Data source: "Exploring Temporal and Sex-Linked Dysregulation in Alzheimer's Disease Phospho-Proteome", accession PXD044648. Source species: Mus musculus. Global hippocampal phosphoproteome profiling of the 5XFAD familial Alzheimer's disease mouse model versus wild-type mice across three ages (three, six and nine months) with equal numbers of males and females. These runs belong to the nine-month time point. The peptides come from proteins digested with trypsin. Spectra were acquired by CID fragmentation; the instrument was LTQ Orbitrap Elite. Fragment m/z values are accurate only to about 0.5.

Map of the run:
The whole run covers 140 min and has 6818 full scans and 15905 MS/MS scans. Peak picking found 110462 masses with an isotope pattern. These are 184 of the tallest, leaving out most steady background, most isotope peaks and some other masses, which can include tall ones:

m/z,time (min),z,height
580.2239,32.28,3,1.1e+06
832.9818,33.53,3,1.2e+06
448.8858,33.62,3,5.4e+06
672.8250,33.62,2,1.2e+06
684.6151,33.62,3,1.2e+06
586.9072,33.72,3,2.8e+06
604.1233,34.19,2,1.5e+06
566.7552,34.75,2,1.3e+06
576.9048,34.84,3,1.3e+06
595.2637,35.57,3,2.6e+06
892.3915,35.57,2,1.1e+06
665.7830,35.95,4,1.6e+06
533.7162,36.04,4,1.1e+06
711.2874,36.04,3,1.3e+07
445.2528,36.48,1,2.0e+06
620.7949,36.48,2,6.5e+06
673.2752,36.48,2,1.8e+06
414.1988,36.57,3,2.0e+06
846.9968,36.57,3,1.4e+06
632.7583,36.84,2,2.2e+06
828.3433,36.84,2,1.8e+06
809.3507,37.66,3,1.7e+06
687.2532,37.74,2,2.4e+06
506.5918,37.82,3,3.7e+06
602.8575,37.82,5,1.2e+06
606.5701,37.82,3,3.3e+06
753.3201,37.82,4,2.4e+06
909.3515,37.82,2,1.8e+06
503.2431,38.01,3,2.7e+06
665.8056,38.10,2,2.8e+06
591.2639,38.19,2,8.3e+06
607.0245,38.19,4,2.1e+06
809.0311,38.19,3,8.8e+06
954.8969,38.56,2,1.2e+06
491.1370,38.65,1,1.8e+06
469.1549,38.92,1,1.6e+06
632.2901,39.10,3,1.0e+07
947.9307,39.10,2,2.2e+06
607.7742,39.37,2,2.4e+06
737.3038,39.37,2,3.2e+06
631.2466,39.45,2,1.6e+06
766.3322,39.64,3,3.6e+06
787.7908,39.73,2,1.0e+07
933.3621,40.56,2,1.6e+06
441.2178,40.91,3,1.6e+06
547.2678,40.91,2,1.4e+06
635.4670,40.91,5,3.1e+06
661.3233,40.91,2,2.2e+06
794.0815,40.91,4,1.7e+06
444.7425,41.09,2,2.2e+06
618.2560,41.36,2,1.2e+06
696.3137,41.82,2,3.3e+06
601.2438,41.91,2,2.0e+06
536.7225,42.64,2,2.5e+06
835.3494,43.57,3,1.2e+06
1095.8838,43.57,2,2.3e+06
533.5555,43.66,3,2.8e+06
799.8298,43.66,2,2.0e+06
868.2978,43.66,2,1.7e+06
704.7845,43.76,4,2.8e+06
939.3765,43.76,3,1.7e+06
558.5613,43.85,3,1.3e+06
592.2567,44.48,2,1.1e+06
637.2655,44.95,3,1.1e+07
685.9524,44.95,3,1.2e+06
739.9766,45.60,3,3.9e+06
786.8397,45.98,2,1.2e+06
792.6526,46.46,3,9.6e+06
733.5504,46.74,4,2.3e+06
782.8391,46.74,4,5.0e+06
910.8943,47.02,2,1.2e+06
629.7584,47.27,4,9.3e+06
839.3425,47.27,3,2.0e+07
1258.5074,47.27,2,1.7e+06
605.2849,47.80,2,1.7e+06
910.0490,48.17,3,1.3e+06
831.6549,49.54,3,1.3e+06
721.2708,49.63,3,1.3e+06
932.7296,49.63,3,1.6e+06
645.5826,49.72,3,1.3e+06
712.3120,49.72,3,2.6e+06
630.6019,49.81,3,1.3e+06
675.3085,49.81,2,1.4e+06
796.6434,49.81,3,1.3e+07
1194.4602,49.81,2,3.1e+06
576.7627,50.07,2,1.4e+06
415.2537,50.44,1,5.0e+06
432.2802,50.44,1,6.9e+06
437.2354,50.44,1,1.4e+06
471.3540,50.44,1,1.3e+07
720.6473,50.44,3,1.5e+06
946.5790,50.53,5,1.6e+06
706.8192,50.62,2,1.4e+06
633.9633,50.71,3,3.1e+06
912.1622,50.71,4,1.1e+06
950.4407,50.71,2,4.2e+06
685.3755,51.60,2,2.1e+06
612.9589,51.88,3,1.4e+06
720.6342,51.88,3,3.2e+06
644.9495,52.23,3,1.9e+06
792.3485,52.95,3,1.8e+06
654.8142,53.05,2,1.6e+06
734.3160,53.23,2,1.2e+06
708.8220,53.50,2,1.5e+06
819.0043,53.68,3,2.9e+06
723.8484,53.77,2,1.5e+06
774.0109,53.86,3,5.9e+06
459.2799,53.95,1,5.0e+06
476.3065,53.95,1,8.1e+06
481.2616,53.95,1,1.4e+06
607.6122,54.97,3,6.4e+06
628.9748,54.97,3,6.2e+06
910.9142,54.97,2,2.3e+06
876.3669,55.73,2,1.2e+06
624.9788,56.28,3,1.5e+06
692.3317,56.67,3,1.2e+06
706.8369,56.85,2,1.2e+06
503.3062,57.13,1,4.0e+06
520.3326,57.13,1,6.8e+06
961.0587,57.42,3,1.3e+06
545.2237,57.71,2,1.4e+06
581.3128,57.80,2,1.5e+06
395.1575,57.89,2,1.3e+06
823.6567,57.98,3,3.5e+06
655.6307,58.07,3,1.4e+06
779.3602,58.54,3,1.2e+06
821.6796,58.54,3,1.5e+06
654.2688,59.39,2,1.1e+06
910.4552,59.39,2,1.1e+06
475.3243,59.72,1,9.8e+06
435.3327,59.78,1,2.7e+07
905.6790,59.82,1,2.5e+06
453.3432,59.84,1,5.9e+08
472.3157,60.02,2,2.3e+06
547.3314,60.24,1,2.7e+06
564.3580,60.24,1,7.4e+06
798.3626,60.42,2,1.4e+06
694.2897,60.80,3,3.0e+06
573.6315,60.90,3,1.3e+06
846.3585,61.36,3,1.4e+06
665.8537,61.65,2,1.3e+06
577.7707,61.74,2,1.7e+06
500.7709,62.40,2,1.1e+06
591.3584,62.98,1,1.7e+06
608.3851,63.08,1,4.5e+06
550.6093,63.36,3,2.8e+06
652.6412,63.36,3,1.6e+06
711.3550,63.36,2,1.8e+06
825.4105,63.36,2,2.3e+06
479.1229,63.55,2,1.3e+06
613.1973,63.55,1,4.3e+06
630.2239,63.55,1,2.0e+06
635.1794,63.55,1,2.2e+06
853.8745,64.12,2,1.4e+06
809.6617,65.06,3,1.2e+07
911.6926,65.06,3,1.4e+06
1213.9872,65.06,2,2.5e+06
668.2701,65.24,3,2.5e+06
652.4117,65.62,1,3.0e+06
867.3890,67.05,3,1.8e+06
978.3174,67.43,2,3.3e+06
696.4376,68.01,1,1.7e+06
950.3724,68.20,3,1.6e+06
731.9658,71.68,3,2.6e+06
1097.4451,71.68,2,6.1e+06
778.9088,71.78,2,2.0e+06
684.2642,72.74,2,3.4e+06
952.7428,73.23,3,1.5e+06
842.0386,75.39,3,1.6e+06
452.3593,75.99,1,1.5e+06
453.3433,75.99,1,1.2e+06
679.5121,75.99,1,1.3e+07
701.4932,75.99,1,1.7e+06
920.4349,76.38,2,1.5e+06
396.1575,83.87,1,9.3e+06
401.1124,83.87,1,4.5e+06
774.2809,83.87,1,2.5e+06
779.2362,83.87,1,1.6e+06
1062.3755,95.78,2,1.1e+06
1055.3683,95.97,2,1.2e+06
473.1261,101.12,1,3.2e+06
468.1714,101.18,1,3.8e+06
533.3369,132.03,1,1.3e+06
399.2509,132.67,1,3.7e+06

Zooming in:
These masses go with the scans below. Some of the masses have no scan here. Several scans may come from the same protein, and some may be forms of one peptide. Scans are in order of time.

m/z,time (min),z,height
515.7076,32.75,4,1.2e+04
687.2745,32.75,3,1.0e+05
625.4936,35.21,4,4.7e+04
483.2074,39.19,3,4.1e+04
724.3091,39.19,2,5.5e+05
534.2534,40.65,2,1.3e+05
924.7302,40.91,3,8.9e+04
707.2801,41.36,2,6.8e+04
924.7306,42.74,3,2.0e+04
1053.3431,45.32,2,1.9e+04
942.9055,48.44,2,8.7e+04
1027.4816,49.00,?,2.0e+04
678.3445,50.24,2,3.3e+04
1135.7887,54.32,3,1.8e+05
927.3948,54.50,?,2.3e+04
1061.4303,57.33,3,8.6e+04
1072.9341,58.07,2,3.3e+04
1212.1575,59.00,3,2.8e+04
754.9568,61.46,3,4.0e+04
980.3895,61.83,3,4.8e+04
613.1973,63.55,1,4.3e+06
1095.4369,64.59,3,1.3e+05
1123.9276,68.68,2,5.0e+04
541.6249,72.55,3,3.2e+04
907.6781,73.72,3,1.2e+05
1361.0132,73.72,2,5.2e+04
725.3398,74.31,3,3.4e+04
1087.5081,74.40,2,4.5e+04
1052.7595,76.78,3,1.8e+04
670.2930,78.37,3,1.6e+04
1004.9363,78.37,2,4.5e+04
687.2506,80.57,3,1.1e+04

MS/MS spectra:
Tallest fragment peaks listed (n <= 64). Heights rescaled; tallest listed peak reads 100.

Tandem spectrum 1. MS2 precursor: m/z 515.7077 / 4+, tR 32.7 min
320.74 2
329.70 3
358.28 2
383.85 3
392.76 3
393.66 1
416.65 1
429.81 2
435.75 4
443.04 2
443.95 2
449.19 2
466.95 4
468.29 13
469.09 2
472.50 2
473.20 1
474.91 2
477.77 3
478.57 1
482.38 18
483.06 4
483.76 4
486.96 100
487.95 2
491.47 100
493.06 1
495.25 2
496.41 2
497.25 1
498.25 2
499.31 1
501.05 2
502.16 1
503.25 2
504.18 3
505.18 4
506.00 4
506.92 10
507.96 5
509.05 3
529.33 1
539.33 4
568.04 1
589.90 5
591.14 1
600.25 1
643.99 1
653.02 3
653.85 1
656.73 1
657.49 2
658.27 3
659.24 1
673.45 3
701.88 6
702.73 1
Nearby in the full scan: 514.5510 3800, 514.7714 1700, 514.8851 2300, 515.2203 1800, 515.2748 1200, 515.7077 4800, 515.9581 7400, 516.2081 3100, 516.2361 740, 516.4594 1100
Putative peptide: GRAEDEGS[Phospho]TEEGGKADEDK, probability 90%; else GRAEDEGST[Phospho]EEGGKADEDK, probability 10%
The fragments leave the site open.
Source protein: Transcription elongation factor A protein-like 5 (Tceal5, Q8CCT4)
Interpreted peaks (top candidate): 491.47 p-H3PO4++++, 468.29 y13+++, 701.88 y13++, 589.90 y11++, 539.33 y10++, 658.27 b6, 392.76 b8-H3PO4++, 673.45 y12++, 474.91 y9++, 659.24 b6 isotope

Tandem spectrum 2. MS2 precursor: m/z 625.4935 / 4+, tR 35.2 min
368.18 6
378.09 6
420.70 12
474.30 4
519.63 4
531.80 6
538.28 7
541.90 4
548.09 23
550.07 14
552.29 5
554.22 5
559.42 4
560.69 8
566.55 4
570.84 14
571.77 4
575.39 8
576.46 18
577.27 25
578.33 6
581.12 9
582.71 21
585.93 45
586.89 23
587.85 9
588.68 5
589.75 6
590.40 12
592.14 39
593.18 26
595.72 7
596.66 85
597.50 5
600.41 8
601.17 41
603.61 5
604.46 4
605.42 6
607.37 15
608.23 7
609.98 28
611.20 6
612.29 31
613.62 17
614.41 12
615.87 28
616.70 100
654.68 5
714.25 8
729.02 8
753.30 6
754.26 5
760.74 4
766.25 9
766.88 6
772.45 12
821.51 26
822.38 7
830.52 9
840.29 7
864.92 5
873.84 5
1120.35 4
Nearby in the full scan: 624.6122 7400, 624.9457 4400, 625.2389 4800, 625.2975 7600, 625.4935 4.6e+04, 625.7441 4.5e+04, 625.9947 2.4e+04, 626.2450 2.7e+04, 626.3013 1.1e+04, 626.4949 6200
Putative peptide: SPTSDHVN[Deamidated]GHC[Carbamidomethyl]TSPT[Phospho]SQSC[Carbamidomethyl]SSGK, probability 15%; else S[Phospho]PTSDHVNGHC[Carbamidomethyl]TSPTSQSC[Carbamidomethyl]SSGK at M+1, probability 15%; else SPTSDHVNGHC[Carbamidomethyl]TS[Phospho]PTSQSC[Carbamidomethyl]SSGK at M+1, probability 10%; else something else, probability 60%
Source protein: Syntaxin-binding protein 5-like (Stxbp5l, Q5DQR4), if the peptide is right
Interpreted peaks (top candidate): 601.17 p-H3PO4++++, 821.51 b15-H2O++ or b8-H2O, 607.37 b6-H2O or y6-H2O, 772.45 y21+++, 830.52 b15++, 538.28 y5, 840.29 y8, 378.09 y4, 873.84 b16++

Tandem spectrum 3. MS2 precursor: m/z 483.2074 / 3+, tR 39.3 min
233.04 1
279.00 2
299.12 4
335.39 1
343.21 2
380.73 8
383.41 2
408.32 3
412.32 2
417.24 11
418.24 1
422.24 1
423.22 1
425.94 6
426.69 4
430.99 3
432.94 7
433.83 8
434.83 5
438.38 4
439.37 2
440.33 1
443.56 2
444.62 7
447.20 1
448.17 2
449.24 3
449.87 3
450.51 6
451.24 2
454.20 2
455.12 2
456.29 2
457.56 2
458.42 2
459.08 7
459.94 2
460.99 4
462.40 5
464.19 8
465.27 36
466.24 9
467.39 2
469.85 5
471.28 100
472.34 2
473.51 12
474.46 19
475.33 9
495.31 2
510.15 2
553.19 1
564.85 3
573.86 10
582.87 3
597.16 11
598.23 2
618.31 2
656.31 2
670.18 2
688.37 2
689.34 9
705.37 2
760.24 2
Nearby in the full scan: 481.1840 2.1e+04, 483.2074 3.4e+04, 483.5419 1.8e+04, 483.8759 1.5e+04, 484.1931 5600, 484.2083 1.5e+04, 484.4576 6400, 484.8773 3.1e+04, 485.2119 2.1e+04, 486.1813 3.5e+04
Putative peptide: ETAPTSTYSS[Phospho]PAR, probability 95%
Source protein: Heat shock 70 kDa protein 12A (Hspa12a, Q8K0U4)
Interpreted peaks: 474.46 y8++, 597.16 y5, 417.24 b8-H2O++, 573.86 y10++, 380.73 y6++, 760.24 y6, 598.23 y5 isotope

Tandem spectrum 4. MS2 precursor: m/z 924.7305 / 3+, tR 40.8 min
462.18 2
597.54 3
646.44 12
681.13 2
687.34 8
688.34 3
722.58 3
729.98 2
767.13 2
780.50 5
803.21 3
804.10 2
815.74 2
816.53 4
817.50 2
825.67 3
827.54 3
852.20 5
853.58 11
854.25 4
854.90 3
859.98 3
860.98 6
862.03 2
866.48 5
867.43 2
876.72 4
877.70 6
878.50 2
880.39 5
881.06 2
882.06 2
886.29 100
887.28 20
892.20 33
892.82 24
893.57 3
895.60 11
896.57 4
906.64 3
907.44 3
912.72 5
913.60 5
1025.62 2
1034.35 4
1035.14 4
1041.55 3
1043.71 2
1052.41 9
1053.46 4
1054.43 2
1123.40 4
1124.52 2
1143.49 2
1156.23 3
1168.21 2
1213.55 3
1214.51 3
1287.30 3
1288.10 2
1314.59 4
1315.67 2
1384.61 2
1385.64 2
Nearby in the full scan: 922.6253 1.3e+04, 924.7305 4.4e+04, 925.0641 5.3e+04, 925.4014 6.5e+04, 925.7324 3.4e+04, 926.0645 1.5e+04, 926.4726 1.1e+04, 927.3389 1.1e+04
Putative peptide: AKPAAQSEEETATS[Phospho]PAAS[Phospho]PTPQSAER, probability 55%; else AKPAAQSEEETATS[Phospho]PAASPT[Phospho]PQSAER, probability 40%
The fragments leave the site open.
Source protein: Eukaryotic translation initiation factor 3 subunit B (Eif3b, Q8JZQ9)
Interpreted peaks (top candidate): 892.20 p-H3PO4+++, 646.44 y12++, 895.60 b18-H3PO4++, 1052.41 y9, 687.34 y6, 860.98 b17++, 780.50 y14++, 866.48 y16++, 1314.59 b13, 1123.40 y10, 1053.46 y9 isotope, 1213.55 b12, 688.34 y6 isotope, 1214.51 b12 isotope, 1041.55 b10, 729.98 y13++, 462.18 y4, 1025.62 y10-H3PO4, 1315.67 b13 isotope

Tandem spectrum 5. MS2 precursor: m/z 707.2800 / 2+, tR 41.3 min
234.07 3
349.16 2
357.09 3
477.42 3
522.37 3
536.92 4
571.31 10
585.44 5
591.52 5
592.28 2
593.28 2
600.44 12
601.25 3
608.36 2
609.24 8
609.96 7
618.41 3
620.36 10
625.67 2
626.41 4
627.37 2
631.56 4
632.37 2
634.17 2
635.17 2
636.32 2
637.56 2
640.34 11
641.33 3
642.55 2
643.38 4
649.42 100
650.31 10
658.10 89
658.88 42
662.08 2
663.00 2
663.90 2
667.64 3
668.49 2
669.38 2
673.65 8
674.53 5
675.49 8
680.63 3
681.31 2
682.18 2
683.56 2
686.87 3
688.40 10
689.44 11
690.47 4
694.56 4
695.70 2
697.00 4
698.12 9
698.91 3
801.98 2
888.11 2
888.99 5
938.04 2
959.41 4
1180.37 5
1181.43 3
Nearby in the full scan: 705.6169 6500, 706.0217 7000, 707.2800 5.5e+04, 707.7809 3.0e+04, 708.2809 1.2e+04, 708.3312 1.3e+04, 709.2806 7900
Putative peptide: SSS[Phospho]ISS[Phospho]IDKDSK, probability 50%; else SSS[Phospho]IS[Phospho]SIDKDSK, probability 45%
The fragments leave the site open.
Source protein: Syntaxin-binding protein 5-like (Stxbp5l, Q5DQR4)
Interpreted peaks (top candidate): 658.10 p-H3PO4++, 620.36 y10++, 571.31 y10-H3PO4++, 688.40 y6-NH3, 698.12 p-H2O++, 1180.37 b10, 536.92 y9++, 959.41 y8, 477.42 y4, 357.09 b4-H3PO4, 234.07 y2, 1181.43 b10 isotope, 349.16 y3, 663.90 y11++

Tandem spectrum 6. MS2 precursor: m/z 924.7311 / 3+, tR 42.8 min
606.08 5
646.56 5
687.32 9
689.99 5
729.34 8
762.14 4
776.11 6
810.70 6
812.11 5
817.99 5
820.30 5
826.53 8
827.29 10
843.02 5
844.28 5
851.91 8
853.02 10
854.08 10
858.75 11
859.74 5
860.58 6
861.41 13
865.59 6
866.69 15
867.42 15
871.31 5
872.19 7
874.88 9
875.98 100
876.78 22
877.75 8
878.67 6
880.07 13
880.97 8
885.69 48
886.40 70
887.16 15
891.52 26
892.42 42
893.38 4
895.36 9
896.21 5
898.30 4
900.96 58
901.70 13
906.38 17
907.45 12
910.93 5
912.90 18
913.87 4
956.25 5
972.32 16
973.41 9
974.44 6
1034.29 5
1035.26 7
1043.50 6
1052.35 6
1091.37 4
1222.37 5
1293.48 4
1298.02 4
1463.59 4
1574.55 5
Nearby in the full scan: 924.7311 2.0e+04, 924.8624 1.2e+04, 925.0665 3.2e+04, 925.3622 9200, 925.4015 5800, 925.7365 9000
Putative peptide: AKPAAQS[Phospho]EEETATS[Phospho]PAASPTPQSAER, probability 75%; else AKPAAQS[Phospho]EEETAT[Phospho]SPAASPTPQSAER, probability 5%; else something else, probability 20%
The fragments leave the site open.
Source protein: Eukaryotic translation initiation factor 3 subunit B (Eif3b, Q8JZQ9), if the peptide is right
Interpreted peaks (top candidate): 900.96 b17++, 885.69 y8, 892.42 p-H3PO4+++, 906.38 y18-H3PO4++, 972.32 y9, 867.42 y8-H2O, 895.36 b18-H3PO4++ or y25-H2O+++, 973.41 y9 isotope, 687.32 y6, 851.91 b17-H3PO4++, 826.53 y16++, 865.59 b16++, 776.11 y15++, 1222.37 b11, 689.99 y13++, 1293.48 b12, 1463.59 b14-H3PO4

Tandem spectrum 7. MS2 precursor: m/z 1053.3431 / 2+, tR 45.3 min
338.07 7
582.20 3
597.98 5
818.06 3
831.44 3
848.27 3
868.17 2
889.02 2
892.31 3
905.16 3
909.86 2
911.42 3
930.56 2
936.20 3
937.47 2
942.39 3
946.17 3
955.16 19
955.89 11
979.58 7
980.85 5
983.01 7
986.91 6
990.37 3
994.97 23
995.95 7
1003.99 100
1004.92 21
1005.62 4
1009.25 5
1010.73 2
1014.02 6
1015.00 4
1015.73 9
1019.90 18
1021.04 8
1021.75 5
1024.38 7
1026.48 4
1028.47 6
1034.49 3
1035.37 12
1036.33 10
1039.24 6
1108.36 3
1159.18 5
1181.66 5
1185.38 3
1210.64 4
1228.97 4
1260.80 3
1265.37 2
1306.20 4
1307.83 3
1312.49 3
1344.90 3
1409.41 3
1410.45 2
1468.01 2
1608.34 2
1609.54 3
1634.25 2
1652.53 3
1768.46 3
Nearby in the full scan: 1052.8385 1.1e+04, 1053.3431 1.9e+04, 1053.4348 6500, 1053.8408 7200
Putative peptide: FHDS[Phospho]EGDDTEET[Phospho]EDYR at M+1, probability 85%; else FHDS[Phospho]EGDDT[Phospho]EETEDYR at M+1, probability 10%
The fragments leave the site open.
Source protein: Bcl-2-associated transcription factor 1 (Bclaf1, Q8K019)
Interpreted peaks (top candidate): 1003.99 p-H3PO4++, 955.16 a8, 983.01 b8, 338.07 y2, 1024.38 y8-H3PO4, 597.98 b5-H3PO4, 892.31 y6, 582.20 y4, 1409.41 y11, 1634.25 b13-H2O, 1410.45 y11 isotope, 868.17 b7

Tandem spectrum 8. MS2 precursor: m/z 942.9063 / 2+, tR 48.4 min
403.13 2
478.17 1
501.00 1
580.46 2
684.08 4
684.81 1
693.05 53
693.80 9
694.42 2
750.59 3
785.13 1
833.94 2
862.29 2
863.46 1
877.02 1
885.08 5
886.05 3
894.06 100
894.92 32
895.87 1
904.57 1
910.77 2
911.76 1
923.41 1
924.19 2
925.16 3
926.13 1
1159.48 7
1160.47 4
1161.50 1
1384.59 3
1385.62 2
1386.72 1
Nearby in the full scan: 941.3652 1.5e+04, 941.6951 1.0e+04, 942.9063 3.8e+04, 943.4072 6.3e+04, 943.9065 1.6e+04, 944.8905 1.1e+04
Putative peptide: SMS[Phospho]DPKPLSPTADESSR, probability 70%; else S[Phospho]MSDPKPLSPTADESSR, probability 15%
The fragments leave the site open.
Source protein: Protein piccolo (Pclo, Q9QYX7)
Interpreted peaks (top candidate): 894.06 p-H3PO4++, 693.05 y13++, 1159.48 y11, 1160.47 y11 isotope, 1384.59 y13, 925.16 b9-H3PO4, 750.59 y14++, 1385.62 y13 isotope, 833.94 y15++, 403.13 b4-H3PO4, 478.17 y4, 926.13 b9-H3PO4 isotope

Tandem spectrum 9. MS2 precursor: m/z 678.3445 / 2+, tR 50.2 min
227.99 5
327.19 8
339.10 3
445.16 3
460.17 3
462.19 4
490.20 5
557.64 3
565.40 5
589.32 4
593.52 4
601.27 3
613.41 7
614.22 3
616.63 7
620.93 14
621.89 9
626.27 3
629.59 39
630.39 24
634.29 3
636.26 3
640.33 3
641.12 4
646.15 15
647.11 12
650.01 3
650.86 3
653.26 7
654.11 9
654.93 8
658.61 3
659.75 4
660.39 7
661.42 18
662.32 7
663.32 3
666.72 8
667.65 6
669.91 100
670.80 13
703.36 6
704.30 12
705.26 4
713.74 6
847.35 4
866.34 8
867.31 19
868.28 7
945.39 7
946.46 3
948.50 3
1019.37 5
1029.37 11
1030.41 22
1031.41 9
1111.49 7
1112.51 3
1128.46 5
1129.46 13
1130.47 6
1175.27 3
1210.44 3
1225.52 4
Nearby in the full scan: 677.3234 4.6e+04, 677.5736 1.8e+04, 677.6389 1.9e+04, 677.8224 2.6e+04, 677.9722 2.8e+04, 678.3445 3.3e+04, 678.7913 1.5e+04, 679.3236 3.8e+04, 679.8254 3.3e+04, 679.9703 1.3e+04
Putative peptide: no reliable match

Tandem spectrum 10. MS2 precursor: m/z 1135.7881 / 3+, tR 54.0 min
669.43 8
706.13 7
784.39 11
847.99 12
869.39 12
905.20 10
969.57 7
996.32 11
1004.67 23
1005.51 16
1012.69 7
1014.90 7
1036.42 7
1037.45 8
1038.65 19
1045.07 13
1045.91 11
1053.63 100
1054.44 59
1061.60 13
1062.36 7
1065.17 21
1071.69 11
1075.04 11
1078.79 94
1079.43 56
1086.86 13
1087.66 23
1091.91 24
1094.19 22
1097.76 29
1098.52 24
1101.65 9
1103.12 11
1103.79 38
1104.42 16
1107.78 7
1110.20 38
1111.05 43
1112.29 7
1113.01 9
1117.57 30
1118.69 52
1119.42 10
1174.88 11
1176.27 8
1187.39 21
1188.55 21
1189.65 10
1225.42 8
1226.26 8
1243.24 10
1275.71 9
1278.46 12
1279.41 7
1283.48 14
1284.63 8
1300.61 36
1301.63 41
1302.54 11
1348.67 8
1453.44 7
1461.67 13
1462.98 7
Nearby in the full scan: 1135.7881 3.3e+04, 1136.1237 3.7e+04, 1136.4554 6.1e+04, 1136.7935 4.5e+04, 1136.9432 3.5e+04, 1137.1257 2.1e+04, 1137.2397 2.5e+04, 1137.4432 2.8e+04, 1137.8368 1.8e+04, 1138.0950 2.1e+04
Putative peptide: QADVADQQTTELPAENGETENQS[Phospho]PAS[Phospho]EEEK, probability 80%; else QADVADQQTTELPAENGET[Phospho]ENQS[Phospho]PASEEEK, probability 10%
The fragments leave the site open.
Source protein: Non-histone chromosomal protein HMG-14 (Hmgn1, P18608)
Interpreted peaks (top candidate): 1053.63 y18++, 1110.20 y19++, 1300.61 b12, 1004.67 y18-H3PO4++ or y17++, 1187.39 b11, 1283.48 b12-NH3, 1278.46 y10, 869.39 y7, 1174.88 y20++, 1103.12 p-H3PO4+++, 905.20 y15++, 1275.71 y22++, 1284.63 b12-NH3 isotope, 1225.42 y21++, 1176.27 y21-H3PO4++, 969.57 y16++, 1279.41 y10 isotope, 706.13 y12-H3PO4++, 1036.42 y8

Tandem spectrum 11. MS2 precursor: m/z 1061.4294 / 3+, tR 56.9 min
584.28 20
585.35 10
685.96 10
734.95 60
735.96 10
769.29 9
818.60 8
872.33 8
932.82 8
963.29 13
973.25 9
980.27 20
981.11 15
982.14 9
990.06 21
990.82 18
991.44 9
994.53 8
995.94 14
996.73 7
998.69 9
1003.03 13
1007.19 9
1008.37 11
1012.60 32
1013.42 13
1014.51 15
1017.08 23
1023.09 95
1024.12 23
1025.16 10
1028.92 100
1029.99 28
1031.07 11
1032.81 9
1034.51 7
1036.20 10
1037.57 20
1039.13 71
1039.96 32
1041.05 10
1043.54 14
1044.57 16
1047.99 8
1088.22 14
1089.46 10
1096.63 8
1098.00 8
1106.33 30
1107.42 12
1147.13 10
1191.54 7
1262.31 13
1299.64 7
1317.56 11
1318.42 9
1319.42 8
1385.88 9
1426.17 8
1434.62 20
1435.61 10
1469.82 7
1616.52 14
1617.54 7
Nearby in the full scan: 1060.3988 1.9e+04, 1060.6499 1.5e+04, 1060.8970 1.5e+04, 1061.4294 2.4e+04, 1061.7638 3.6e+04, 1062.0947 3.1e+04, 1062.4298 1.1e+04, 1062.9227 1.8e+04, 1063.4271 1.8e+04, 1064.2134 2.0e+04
Putative peptide: GGSLGC[Carbamidomethyl]QTETDPDTQS[Phospho]PPYMGATS[Phospho]PPKDK, probability 85%; else GGSLGC[Carbamidomethyl]QTETDPDTQS[Phospho]PPYMGAT[Phospho]SPPKDK, probability 10%
The fragments leave the site open.
Source protein: Protein piccolo (Pclo, Q9QYX7)
Interpreted peaks (top candidate): 1028.92 p-H3PO4+++, 1039.13 y18++, 734.95 y13++, 1106.33 b11, 990.06 y18-H3PO4++ or y17++, 980.27 y9, 584.28 y5, 1434.62 y25++, 981.11 y9 isotope, 1616.52 b16-H3PO4, 963.29 y9-NH3 or a10, 1262.31 y22++, 1107.42 b11 isotope, 1036.20 b19++, 1147.13 y20++, 585.35 y5 isotope, 991.44 b10, 769.29 y14-H3PO4++, 973.25 b10-H2O, 932.82 y16++, 818.60 y14++, 1096.63 y19++, 1098.00 y20-H3PO4++, 872.33 b9-H2O, 994.53 y26+++, 1299.64 b25-H3PO4++, 1469.82 b28-H3PO4++

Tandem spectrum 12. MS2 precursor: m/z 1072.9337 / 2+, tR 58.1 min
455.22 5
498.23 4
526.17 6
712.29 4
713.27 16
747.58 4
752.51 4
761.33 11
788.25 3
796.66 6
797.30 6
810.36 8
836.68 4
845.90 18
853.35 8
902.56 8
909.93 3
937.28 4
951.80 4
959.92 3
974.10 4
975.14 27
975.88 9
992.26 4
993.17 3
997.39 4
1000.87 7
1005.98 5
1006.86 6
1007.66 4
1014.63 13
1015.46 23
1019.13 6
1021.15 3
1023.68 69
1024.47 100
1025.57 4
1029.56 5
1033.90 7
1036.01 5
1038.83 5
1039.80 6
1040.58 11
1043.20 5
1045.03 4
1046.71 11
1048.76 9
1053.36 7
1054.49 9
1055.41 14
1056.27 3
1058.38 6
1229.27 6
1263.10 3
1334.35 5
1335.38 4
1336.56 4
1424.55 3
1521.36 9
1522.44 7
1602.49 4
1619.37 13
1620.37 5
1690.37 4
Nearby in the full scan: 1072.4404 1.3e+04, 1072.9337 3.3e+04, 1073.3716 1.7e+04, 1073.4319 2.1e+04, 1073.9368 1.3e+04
Putative peptide: DIILAPES[Phospho]C[Carbamidomethyl]EGS[Phospho]PSSAHSK, probability 80%; else something else, probability 20%
Source protein: Lethal(2) giant larvae protein homolog 1 (Llgl1, Q80Y17), if the peptide is right
Interpreted peaks: 1023.68 p-H3PO4++, 1015.46 y18++, 845.90 y15++, 713.27 y7, 1619.37 y14, 761.33 y14-H3PO4++, 1521.36 y14-H3PO4, 902.56 y16++, 810.36 y14++, 853.35 y16-H3PO4++, 526.17 b5, 1334.35 b12-H3PO4, 1620.37 y14 isotope, 455.22 b4, 937.28 y9, 1602.49 y14-NH3, 1335.38 b12-H3PO4 isotope, 1690.37 y15, 498.23 a5, 1424.55 y13-H3PO4, 909.93 y17-H3PO4++

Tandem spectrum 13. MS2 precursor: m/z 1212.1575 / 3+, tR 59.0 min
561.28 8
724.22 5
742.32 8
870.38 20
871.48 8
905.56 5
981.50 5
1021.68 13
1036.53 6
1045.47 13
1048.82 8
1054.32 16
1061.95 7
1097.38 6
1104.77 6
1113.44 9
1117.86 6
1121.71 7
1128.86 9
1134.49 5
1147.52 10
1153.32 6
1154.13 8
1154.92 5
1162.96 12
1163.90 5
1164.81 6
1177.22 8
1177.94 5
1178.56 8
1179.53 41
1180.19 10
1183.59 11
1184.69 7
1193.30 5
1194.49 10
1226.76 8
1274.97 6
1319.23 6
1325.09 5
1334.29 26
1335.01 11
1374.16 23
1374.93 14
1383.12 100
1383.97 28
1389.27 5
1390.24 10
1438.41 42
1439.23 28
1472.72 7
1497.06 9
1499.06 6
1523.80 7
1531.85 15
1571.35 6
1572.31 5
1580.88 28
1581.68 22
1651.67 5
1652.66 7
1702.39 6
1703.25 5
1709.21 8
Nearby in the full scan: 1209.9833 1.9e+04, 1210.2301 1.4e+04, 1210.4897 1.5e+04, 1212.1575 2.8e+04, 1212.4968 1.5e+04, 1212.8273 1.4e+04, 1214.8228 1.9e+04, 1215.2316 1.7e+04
Putative peptide: VMDEPAVQPSEPVS[Phospho]PSC[Carbamidomethyl]DYDTETDEAKEDDAK, probability 65%; else VMDEPAVQPSEPVSPSC[Carbamidomethyl]DY[Phospho]DTETDEAKEDDAK, probability 10%; else VMDEPAVQPSEPVSPS[Phospho]C[Carbamidomethyl]DYDTETDEAKEDDAK, probability 10%
The fragments leave the site open.
Source protein: Diacylglycerol kinase eta (Dgkh, D3YXJ0)
Interpreted peaks (top candidate): 1383.12 y24++, 1438.41 y25-H2O++ or y25-NH3++, 1179.53 p-H3PO4+++, 1580.88 y28++, 1334.29 y24-H3PO4++ or y23++, 1374.16 y24-H2O++, 870.38 b8, 1054.32 b10 or y28+++, 1531.85 y28-H3PO4++ or y27++, 1021.68 y28-H3PO4+++ or y27+++, 1183.59 b11, 1128.86 y19++ or y20-H3PO4++, 1497.06 y26++, 871.48 b8 isotope, 1709.21 b30++, 1226.76 y21++, 742.32 b7, 561.28 y10++, 1184.69 b11 isotope, 905.56 y8, 1651.67 b29++, 724.22 b7-H2O

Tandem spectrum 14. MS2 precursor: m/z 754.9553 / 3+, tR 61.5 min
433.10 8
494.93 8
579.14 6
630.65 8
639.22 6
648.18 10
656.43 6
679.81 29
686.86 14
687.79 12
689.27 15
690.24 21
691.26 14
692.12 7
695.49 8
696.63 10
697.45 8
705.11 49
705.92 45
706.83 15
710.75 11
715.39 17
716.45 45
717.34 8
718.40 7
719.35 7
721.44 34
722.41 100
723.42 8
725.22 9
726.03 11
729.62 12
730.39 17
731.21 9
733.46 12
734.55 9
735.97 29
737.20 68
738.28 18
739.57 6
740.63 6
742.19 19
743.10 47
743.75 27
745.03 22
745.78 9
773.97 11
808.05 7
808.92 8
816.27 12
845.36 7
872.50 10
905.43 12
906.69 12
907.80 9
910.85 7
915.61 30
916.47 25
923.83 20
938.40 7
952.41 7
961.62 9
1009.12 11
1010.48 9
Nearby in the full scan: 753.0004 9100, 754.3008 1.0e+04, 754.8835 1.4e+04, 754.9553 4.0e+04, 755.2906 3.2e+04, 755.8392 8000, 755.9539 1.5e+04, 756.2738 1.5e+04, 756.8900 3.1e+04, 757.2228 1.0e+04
Putative peptide: GDM[Oxidation]ISQSGLS[Phospho]NSTESLDS[Phospho]MK, probability 30%; else GDM[Oxidation]ISQSGLS[Phospho]NSTES[Phospho]LDSMK, probability 20%; else GDM[Oxidation]ISQSGLSNS[Phospho]TESLDS[Phospho]MK, probability 15%; else GDM[Oxidation]ISQSGLSNS[Phospho]TES[Phospho]LDSMK, probability 10%; else something else, probability 25%
The fragments leave the site open.
Source protein: Disks large-associated protein 1 (Dlgap1, Q9D415), if the peptide is right
Interpreted peaks (top candidate): 722.41 p-H3PO4+++, 915.61 y16++, 679.81 y11++, 905.43 b9, 872.50 y15++, 648.18 b6, 630.65 y11-H3PO4++, 433.10 b4

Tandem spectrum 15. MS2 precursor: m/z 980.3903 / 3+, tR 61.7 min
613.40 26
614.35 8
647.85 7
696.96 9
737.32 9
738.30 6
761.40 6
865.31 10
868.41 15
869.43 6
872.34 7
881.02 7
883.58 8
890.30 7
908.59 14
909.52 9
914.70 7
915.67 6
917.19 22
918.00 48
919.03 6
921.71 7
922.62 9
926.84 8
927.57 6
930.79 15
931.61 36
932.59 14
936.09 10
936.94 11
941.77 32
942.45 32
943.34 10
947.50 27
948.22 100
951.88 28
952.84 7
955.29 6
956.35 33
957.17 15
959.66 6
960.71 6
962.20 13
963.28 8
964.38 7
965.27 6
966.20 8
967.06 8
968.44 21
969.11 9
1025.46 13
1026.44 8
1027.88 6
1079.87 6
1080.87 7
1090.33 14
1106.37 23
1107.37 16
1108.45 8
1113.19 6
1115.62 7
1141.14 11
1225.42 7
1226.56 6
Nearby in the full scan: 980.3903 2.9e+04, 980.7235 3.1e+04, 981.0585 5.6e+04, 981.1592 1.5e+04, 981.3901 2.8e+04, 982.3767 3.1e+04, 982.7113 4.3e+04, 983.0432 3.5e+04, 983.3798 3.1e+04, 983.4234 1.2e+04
Against scan 11, the neutral mass is about 243.12 Da lighter. Shared peaks include that scan's b11. Moved by the same mass, divided by the ion's charge: that scan's y9 to 737.32 (y7 here), y13++ to 613.40 (y11++ here), y14++ to 696.96 (y12++ here), y20++ to 1025.46 (y18++ here).
Putative peptide: GGSLGC[Carbamidomethyl]QTETDPDTQS[Phospho]PPYMGATS[Phospho]PPK, probability 75%; else GGSLGC[Carbamidomethyl]QTETDPDTQS[Phospho]PPYMGAT[Phospho]SPPK, probability 10%; else something else, probability 15%
The fragments leave the site open.
Source protein: Protein piccolo (Pclo, Q9QYX7)
Interpreted peaks (top candidate): 948.22 p-H3PO4+++, 613.40 y11++, 1106.37 b11, 1107.37 b11 isotope, 868.41 y8, 1090.33 y19++, 1025.46 y18++, 696.96 y12++, 737.32 y7, 872.34 b9-H2O, 1225.42 y11, 890.30 b9, 647.85 y12-H3PO4++, 869.43 y8 isotope, 1226.56 y11 isotope, 761.40 b8

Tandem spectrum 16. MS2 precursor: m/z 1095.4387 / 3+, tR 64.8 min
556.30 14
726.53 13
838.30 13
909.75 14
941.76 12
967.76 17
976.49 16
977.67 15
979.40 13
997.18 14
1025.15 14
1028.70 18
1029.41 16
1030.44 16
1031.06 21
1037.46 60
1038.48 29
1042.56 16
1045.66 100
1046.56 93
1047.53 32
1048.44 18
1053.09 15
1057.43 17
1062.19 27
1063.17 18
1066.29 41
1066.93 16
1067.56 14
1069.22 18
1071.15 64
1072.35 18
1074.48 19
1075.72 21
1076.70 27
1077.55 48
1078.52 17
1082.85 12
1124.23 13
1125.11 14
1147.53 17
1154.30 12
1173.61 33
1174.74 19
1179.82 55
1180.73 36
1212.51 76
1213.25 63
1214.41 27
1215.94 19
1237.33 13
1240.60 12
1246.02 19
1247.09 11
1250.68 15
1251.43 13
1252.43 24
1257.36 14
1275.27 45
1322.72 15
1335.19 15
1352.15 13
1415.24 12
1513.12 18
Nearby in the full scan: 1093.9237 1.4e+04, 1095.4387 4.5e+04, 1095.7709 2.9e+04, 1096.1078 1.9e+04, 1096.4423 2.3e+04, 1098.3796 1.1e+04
Putative peptide: no reliable match

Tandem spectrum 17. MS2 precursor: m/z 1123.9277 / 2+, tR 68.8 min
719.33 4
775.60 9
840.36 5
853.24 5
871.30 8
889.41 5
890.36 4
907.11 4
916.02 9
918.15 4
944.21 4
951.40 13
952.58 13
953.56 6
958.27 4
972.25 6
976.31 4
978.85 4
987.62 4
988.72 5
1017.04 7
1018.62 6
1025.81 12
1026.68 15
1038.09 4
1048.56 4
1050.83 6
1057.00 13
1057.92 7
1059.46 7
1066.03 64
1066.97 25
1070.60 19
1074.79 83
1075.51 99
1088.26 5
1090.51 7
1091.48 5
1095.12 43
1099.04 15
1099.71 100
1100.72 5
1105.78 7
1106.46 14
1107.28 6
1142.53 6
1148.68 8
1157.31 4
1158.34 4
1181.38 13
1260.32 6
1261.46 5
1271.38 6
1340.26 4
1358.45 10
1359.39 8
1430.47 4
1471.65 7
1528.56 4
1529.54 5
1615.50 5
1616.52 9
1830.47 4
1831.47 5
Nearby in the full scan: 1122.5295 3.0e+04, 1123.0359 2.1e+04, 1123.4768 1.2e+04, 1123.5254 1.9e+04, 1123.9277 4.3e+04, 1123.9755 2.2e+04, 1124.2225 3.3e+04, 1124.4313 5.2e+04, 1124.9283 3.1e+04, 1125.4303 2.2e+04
Putative peptide: GDMISQSGLSNSTES[Phospho]LDS[Phospho]MK, probability 95%
Source protein: Disks large-associated protein 1 (Dlgap1, Q9D415)
Interpreted peaks: 1074.79 p-H3PO4++, 1070.60 y8, 951.40 y7-H2O, 1358.45 y11, 916.02 y16++, 871.30 y7-H3PO4 or b9-H2O, 1359.39 y11 isotope, 1090.51 b11, 1471.65 y12, 1059.46 y9-H3PO4, 1271.38 y10, 889.41 b9, 1529.54 y13 isotope, 1615.50 y14, 840.36 y6, 1091.48 b11 isotope, 1528.56 y13, 719.33 b7, 1157.31 y9, 1430.47 y13-H3PO4, 976.31 b10, 1038.09 y18++, 890.36 b9 isotope

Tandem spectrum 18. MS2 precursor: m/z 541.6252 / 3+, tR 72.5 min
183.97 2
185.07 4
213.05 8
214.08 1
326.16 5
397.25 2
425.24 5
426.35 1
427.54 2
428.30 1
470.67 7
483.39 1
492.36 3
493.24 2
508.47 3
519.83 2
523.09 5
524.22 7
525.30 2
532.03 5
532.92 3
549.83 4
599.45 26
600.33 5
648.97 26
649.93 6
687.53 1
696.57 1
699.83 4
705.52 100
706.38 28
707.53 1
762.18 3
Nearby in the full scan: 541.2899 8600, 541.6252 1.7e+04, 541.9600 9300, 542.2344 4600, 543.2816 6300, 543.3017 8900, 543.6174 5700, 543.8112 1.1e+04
Putative peptide: VLLVVDEPHTDWAK at M+1, probability 90%
Source protein: Synapsin-2 (Syn2, Q64332)
Interpreted peaks: 705.52 y12++, 599.45 y10++, 648.97 y11++, 213.05 b2, 524.22 b5, 470.67 y12+++, 326.16 b3, 425.24 b4, 185.07 a2, 549.83 y9++, 492.36 y8++, 525.30 b5 isotope, 426.35 b4 isotope

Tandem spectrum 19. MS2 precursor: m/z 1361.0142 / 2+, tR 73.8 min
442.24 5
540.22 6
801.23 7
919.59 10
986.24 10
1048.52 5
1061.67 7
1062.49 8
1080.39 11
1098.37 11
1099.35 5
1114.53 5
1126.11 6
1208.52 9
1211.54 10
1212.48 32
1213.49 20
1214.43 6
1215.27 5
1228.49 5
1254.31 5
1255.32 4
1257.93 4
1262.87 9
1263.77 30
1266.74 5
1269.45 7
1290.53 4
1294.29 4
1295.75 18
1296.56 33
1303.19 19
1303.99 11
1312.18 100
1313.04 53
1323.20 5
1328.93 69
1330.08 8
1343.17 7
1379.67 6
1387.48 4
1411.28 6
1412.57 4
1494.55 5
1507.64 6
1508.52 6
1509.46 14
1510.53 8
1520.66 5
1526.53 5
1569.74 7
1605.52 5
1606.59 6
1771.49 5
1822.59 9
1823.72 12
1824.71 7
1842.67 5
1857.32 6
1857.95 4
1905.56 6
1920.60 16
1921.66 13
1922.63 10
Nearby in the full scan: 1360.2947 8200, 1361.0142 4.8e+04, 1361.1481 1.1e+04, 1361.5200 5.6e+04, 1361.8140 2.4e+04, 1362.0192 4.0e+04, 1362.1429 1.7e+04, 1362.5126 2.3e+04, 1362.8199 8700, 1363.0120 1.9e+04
Putative peptide: SSC[Carbamidomethyl]SEYSPSIES[Phospho]DPEGFEIS[Phospho]PEK, probability 85%; else something else, probability 15%
Source protein: Protein piccolo (Pclo, Q9QYX7)
Interpreted peaks: 1312.18 p-H3PO4++, 1296.56 b12-H3PO4, 1212.48 y10, 1213.49 y10 isotope, 1920.60 y16, 1509.46 b13, 1823.72 y15, 1098.37 b10, 1080.39 b10-H2O, 986.24 y8, 1822.59 y16-H3PO4, 1510.53 b13 isotope, 1824.71 y15 isotope, 801.23 b7, 540.22 y4, 1508.52 b14-H3PO4, 1605.52 y13-H2O, 1494.55 y12, 1114.53 y10-H3PO4, 442.24 y4-H3PO4, 1099.35 b10 isotope

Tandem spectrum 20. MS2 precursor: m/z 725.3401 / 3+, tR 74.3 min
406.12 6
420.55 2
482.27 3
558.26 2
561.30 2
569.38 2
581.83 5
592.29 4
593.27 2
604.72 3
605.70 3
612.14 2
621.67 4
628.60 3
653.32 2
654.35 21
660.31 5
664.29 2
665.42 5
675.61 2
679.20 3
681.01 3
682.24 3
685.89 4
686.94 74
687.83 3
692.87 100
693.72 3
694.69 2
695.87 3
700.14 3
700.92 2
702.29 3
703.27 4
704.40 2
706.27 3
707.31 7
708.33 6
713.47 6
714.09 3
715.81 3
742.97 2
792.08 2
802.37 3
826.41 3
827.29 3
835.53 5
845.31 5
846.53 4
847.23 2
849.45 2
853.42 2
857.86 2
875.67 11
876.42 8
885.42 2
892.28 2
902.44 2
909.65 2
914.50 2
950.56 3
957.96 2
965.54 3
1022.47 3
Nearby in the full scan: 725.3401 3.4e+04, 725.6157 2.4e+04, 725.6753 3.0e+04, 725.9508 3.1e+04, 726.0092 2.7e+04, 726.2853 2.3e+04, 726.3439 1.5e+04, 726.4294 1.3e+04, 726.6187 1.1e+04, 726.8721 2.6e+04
Putative peptide: LPTAVSLYS[Phospho]PTDEQSVMQK, probability 95%
Source protein: Protein piccolo (Pclo, Q9QYX7)
Interpreted peaks: 692.87 p-H3PO4+++, 654.35 b12-H2O++ or a7, 875.67 b16-H2O++, 406.12 y3, 845.31 b8, 592.29 y5, 482.27 b5, 849.45 y7, 914.50 b9-H3PO4, 593.27 y5 isotope

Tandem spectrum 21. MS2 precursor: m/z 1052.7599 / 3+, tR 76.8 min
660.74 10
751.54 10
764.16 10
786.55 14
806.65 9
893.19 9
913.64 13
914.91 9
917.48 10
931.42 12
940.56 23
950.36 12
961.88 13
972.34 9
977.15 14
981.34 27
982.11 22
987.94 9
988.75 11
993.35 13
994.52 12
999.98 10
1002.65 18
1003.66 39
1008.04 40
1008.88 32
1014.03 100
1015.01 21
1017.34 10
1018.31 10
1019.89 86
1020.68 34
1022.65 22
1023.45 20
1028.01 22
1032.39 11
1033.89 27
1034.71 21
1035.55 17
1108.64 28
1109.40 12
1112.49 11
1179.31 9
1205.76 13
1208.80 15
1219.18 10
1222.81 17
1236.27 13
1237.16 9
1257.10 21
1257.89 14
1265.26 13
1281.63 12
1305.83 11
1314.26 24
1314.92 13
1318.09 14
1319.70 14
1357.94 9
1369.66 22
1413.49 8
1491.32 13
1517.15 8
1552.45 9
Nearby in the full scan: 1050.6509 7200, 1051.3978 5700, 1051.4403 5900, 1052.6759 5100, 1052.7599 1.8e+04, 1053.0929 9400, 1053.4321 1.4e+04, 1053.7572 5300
Putative peptide: ESLAQGPDAATADELS[Phospho]SLGS[Phospho]DSEANGFAER at M+1, probability 15%; else ESLAQGPDAATADELS[Phospho]SLGSDS[Phospho]EANGFAER at M+1, probability 15%; else ESLAQGPDAATADELSS[Phospho]LGS[Phospho]DSEANGFAER at M+1, probability 15%; else ESLAQGPDAATADELSS[Phospho]LGSDS[Phospho]EANGFAER at M+1, probability 10%; else something else, probability 45%
The fragments leave the site open.
Source protein: TBC1 domain family member 10A (Tbc1d10a, P58802), if the peptide is right
Interpreted peaks (top candidate): 1019.89 p-H3PO4+++, 1108.64 y20++, 1314.26 y25++, 940.56 b10, 1022.65 y18++, 1265.26 y25-H3PO4++, 1491.32 b29++, 1112.49 b12, 1413.49 y27++

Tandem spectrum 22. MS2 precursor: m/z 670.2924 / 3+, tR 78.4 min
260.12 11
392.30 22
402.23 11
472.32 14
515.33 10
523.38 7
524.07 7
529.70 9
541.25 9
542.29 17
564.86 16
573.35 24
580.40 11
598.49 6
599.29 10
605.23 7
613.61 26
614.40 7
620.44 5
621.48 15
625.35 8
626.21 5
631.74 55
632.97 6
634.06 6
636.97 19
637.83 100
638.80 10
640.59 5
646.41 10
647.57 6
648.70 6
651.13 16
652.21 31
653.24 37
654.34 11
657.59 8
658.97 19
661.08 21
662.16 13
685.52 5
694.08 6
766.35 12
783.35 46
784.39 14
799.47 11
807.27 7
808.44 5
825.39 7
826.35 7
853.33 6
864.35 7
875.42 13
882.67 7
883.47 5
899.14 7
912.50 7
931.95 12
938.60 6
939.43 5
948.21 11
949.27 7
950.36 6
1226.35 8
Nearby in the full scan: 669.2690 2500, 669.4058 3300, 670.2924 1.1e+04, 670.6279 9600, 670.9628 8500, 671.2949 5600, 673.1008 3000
Putative peptide: S[Phospho]PPEMLESDC[Carbamidomethyl]PSPLELK, probability 95%; else SPPEMLES[Phospho]DC[Carbamidomethyl]PSPLELK, probability 5%
The fragments leave the site open.
Source protein: Dual specificity calcium/calmodulin-dependent 3',5'-cyclic nucleotide phosphodiesterase 1B (Pde1b, Q01065)
Interpreted peaks (top candidate): 637.83 p-H3PO4+++, 783.35 y7, 653.24 b11-H2O++, 613.61 b10++ or b11-H3PO4++, 573.35 y10++, 392.30 y7++, 784.39 y7 isotope, 472.32 y8++, 875.42 b15++, 931.95 b16++, 766.35 b7-H3PO4 or y7-NH3, 260.12 y2, 599.29 y5, 529.70 y9++, 1226.35 b10, 864.35 b7, 912.50 y16-H2O++, 853.33 b8-H3PO4, 685.52 y12-H2O++

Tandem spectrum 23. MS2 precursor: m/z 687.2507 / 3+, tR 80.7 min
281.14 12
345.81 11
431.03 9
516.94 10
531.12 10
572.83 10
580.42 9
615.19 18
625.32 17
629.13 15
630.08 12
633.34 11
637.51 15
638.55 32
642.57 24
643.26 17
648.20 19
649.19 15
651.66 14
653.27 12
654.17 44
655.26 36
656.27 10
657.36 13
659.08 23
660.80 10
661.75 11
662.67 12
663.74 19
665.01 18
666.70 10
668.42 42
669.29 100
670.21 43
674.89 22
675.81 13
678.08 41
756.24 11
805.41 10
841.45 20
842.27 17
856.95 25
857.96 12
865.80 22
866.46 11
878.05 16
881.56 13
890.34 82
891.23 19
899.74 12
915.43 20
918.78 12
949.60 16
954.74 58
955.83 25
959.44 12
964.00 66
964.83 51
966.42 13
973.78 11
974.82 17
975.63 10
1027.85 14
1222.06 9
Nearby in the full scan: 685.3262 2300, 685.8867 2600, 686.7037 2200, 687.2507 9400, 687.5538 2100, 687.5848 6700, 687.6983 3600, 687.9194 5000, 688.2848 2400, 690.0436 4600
Putative peptide: KEES[Phospho]EESEDDM[Oxidation]GFGLFD, probability 60%; else KEESEES[Phospho]EDDM[Oxidation]GFGLFD, probability 30%
The fragments leave the site open.
Source protein: Large ribosomal subunit protein P1 (Rplp1, P47955)
Interpreted peaks (top candidate): 890.34 b15++, 964.00 b16++, 841.45 b15-H3PO4++, 281.14 y2, 756.24 b13-H3PO4++, 805.41 b13++

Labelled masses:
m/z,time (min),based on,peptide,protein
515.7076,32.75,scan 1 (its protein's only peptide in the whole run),GRAEDEGS[Phospho]TEEGGKADEDK (site uncertain),Tceal5 (rests on one peptide)
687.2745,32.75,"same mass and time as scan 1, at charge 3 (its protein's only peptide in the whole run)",GRAEDEGS[Phospho]TEEGGKADEDK (site uncertain),Tceal5 (rests on one peptide)
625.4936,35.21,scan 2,SPTSDHVN[Deamidated]GHC[Carbamidomethyl]TSPT[Phospho]SQSC[Carbamidomethyl]SSGK (only a guess),"Stxbp5l, if the peptide is right"
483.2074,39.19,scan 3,ETAPTSTYSS[Phospho]PAR,Hspa12a
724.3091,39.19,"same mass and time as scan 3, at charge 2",ETAPTSTYSS[Phospho]PAR,Hspa12a
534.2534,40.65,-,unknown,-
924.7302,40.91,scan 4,AKPAAQSEEETATS[Phospho]PAAS[Phospho]PTPQSAER (site uncertain),Eif3b
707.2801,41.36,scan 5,SSS[Phospho]ISS[Phospho]IDKDSK (site uncertain),Stxbp5l
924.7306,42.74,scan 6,AKPAAQS[Phospho]EEETATS[Phospho]PAASPTPQSAER (uncertain),"Eif3b, if the peptide is right"
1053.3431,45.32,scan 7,FHDS[Phospho]EGDDTEET[Phospho]EDYR at M+1 (site uncertain),Bclaf1
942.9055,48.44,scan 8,SMS[Phospho]DPKPLSPTADESSR (site uncertain),Pclo
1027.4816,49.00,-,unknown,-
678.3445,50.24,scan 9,unknown,-
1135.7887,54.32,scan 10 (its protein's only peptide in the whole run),QADVADQQTTELPAENGETENQS[Phospho]PAS[Phospho]EEEK (site uncertain),Hmgn1 (rests on one peptide)
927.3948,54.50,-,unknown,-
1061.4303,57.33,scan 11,GGSLGC[Carbamidomethyl]QTETDPDTQS[Phospho]PPYMGATS[Phospho]PPKDK (site uncertain),Pclo
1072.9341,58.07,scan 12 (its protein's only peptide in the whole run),DIILAPES[Phospho]C[Carbamidomethyl]EGS[Phospho]PSSAHSK (uncertain),"Llgl1, if the peptide is right (rests on one peptide)"
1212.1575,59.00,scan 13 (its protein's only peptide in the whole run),VMDEPAVQPSEPVS[Phospho]PSC[Carbamidomethyl]DYDTETDEAKEDDAK (site uncertain),Dgkh (rests on one peptide)
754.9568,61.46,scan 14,GDM[Oxidation]ISQSGLS[Phospho]NSTESLDS[Phospho]MK (only a guess),"Dlgap1, if the peptide is right"
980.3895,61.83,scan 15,GGSLGC[Carbamidomethyl]QTETDPDTQS[Phospho]PPYMGATS[Phospho]PPK (site uncertain),Pclo
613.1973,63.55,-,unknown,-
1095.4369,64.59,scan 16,unknown,-
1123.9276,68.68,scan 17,GDMISQSGLSNSTES[Phospho]LDS[Phospho]MK,Dlgap1
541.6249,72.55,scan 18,VLLVVDEPHTDWAK at M+1,Syn2
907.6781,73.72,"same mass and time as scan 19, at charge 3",SSC[Carbamidomethyl]SEYSPSIES[Phospho]DPEGFEIS[Phospho]PEK,Pclo
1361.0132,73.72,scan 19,SSC[Carbamidomethyl]SEYSPSIES[Phospho]DPEGFEIS[Phospho]PEK,Pclo
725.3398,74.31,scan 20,LPTAVSLYS[Phospho]PTDEQSVMQK,Pclo
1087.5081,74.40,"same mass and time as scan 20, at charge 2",LPTAVSLYS[Phospho]PTDEQSVMQK,Pclo
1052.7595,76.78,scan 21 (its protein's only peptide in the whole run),ESLAQGPDAATADELS[Phospho]SLGS[Phospho]DSEANGFAER at M+1 (only a guess),"Tbc1d10a, if the peptide is right (rests on one peptide)"
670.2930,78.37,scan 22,S[Phospho]PPEMLESDC[Carbamidomethyl]PSPLELK (site uncertain),Pde1b
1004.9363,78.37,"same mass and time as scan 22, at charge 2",S[Phospho]PPEMLESDC[Carbamidomethyl]PSPLELK (site uncertain),Pde1b
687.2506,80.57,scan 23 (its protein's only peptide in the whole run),KEES[Phospho]EESEDDM[Oxidation]GFGLFD (site uncertain),Rplp1 (rests on one peptide)

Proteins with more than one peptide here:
- Scans 8, 11, 15, 19 and 20: 5 peptides of Protein piccolo (Pclo, Q9QYX7). These scans cover residues 1789-1811, 1821-1839, 3491-3519 and 3608-3624 of its 5068 residues.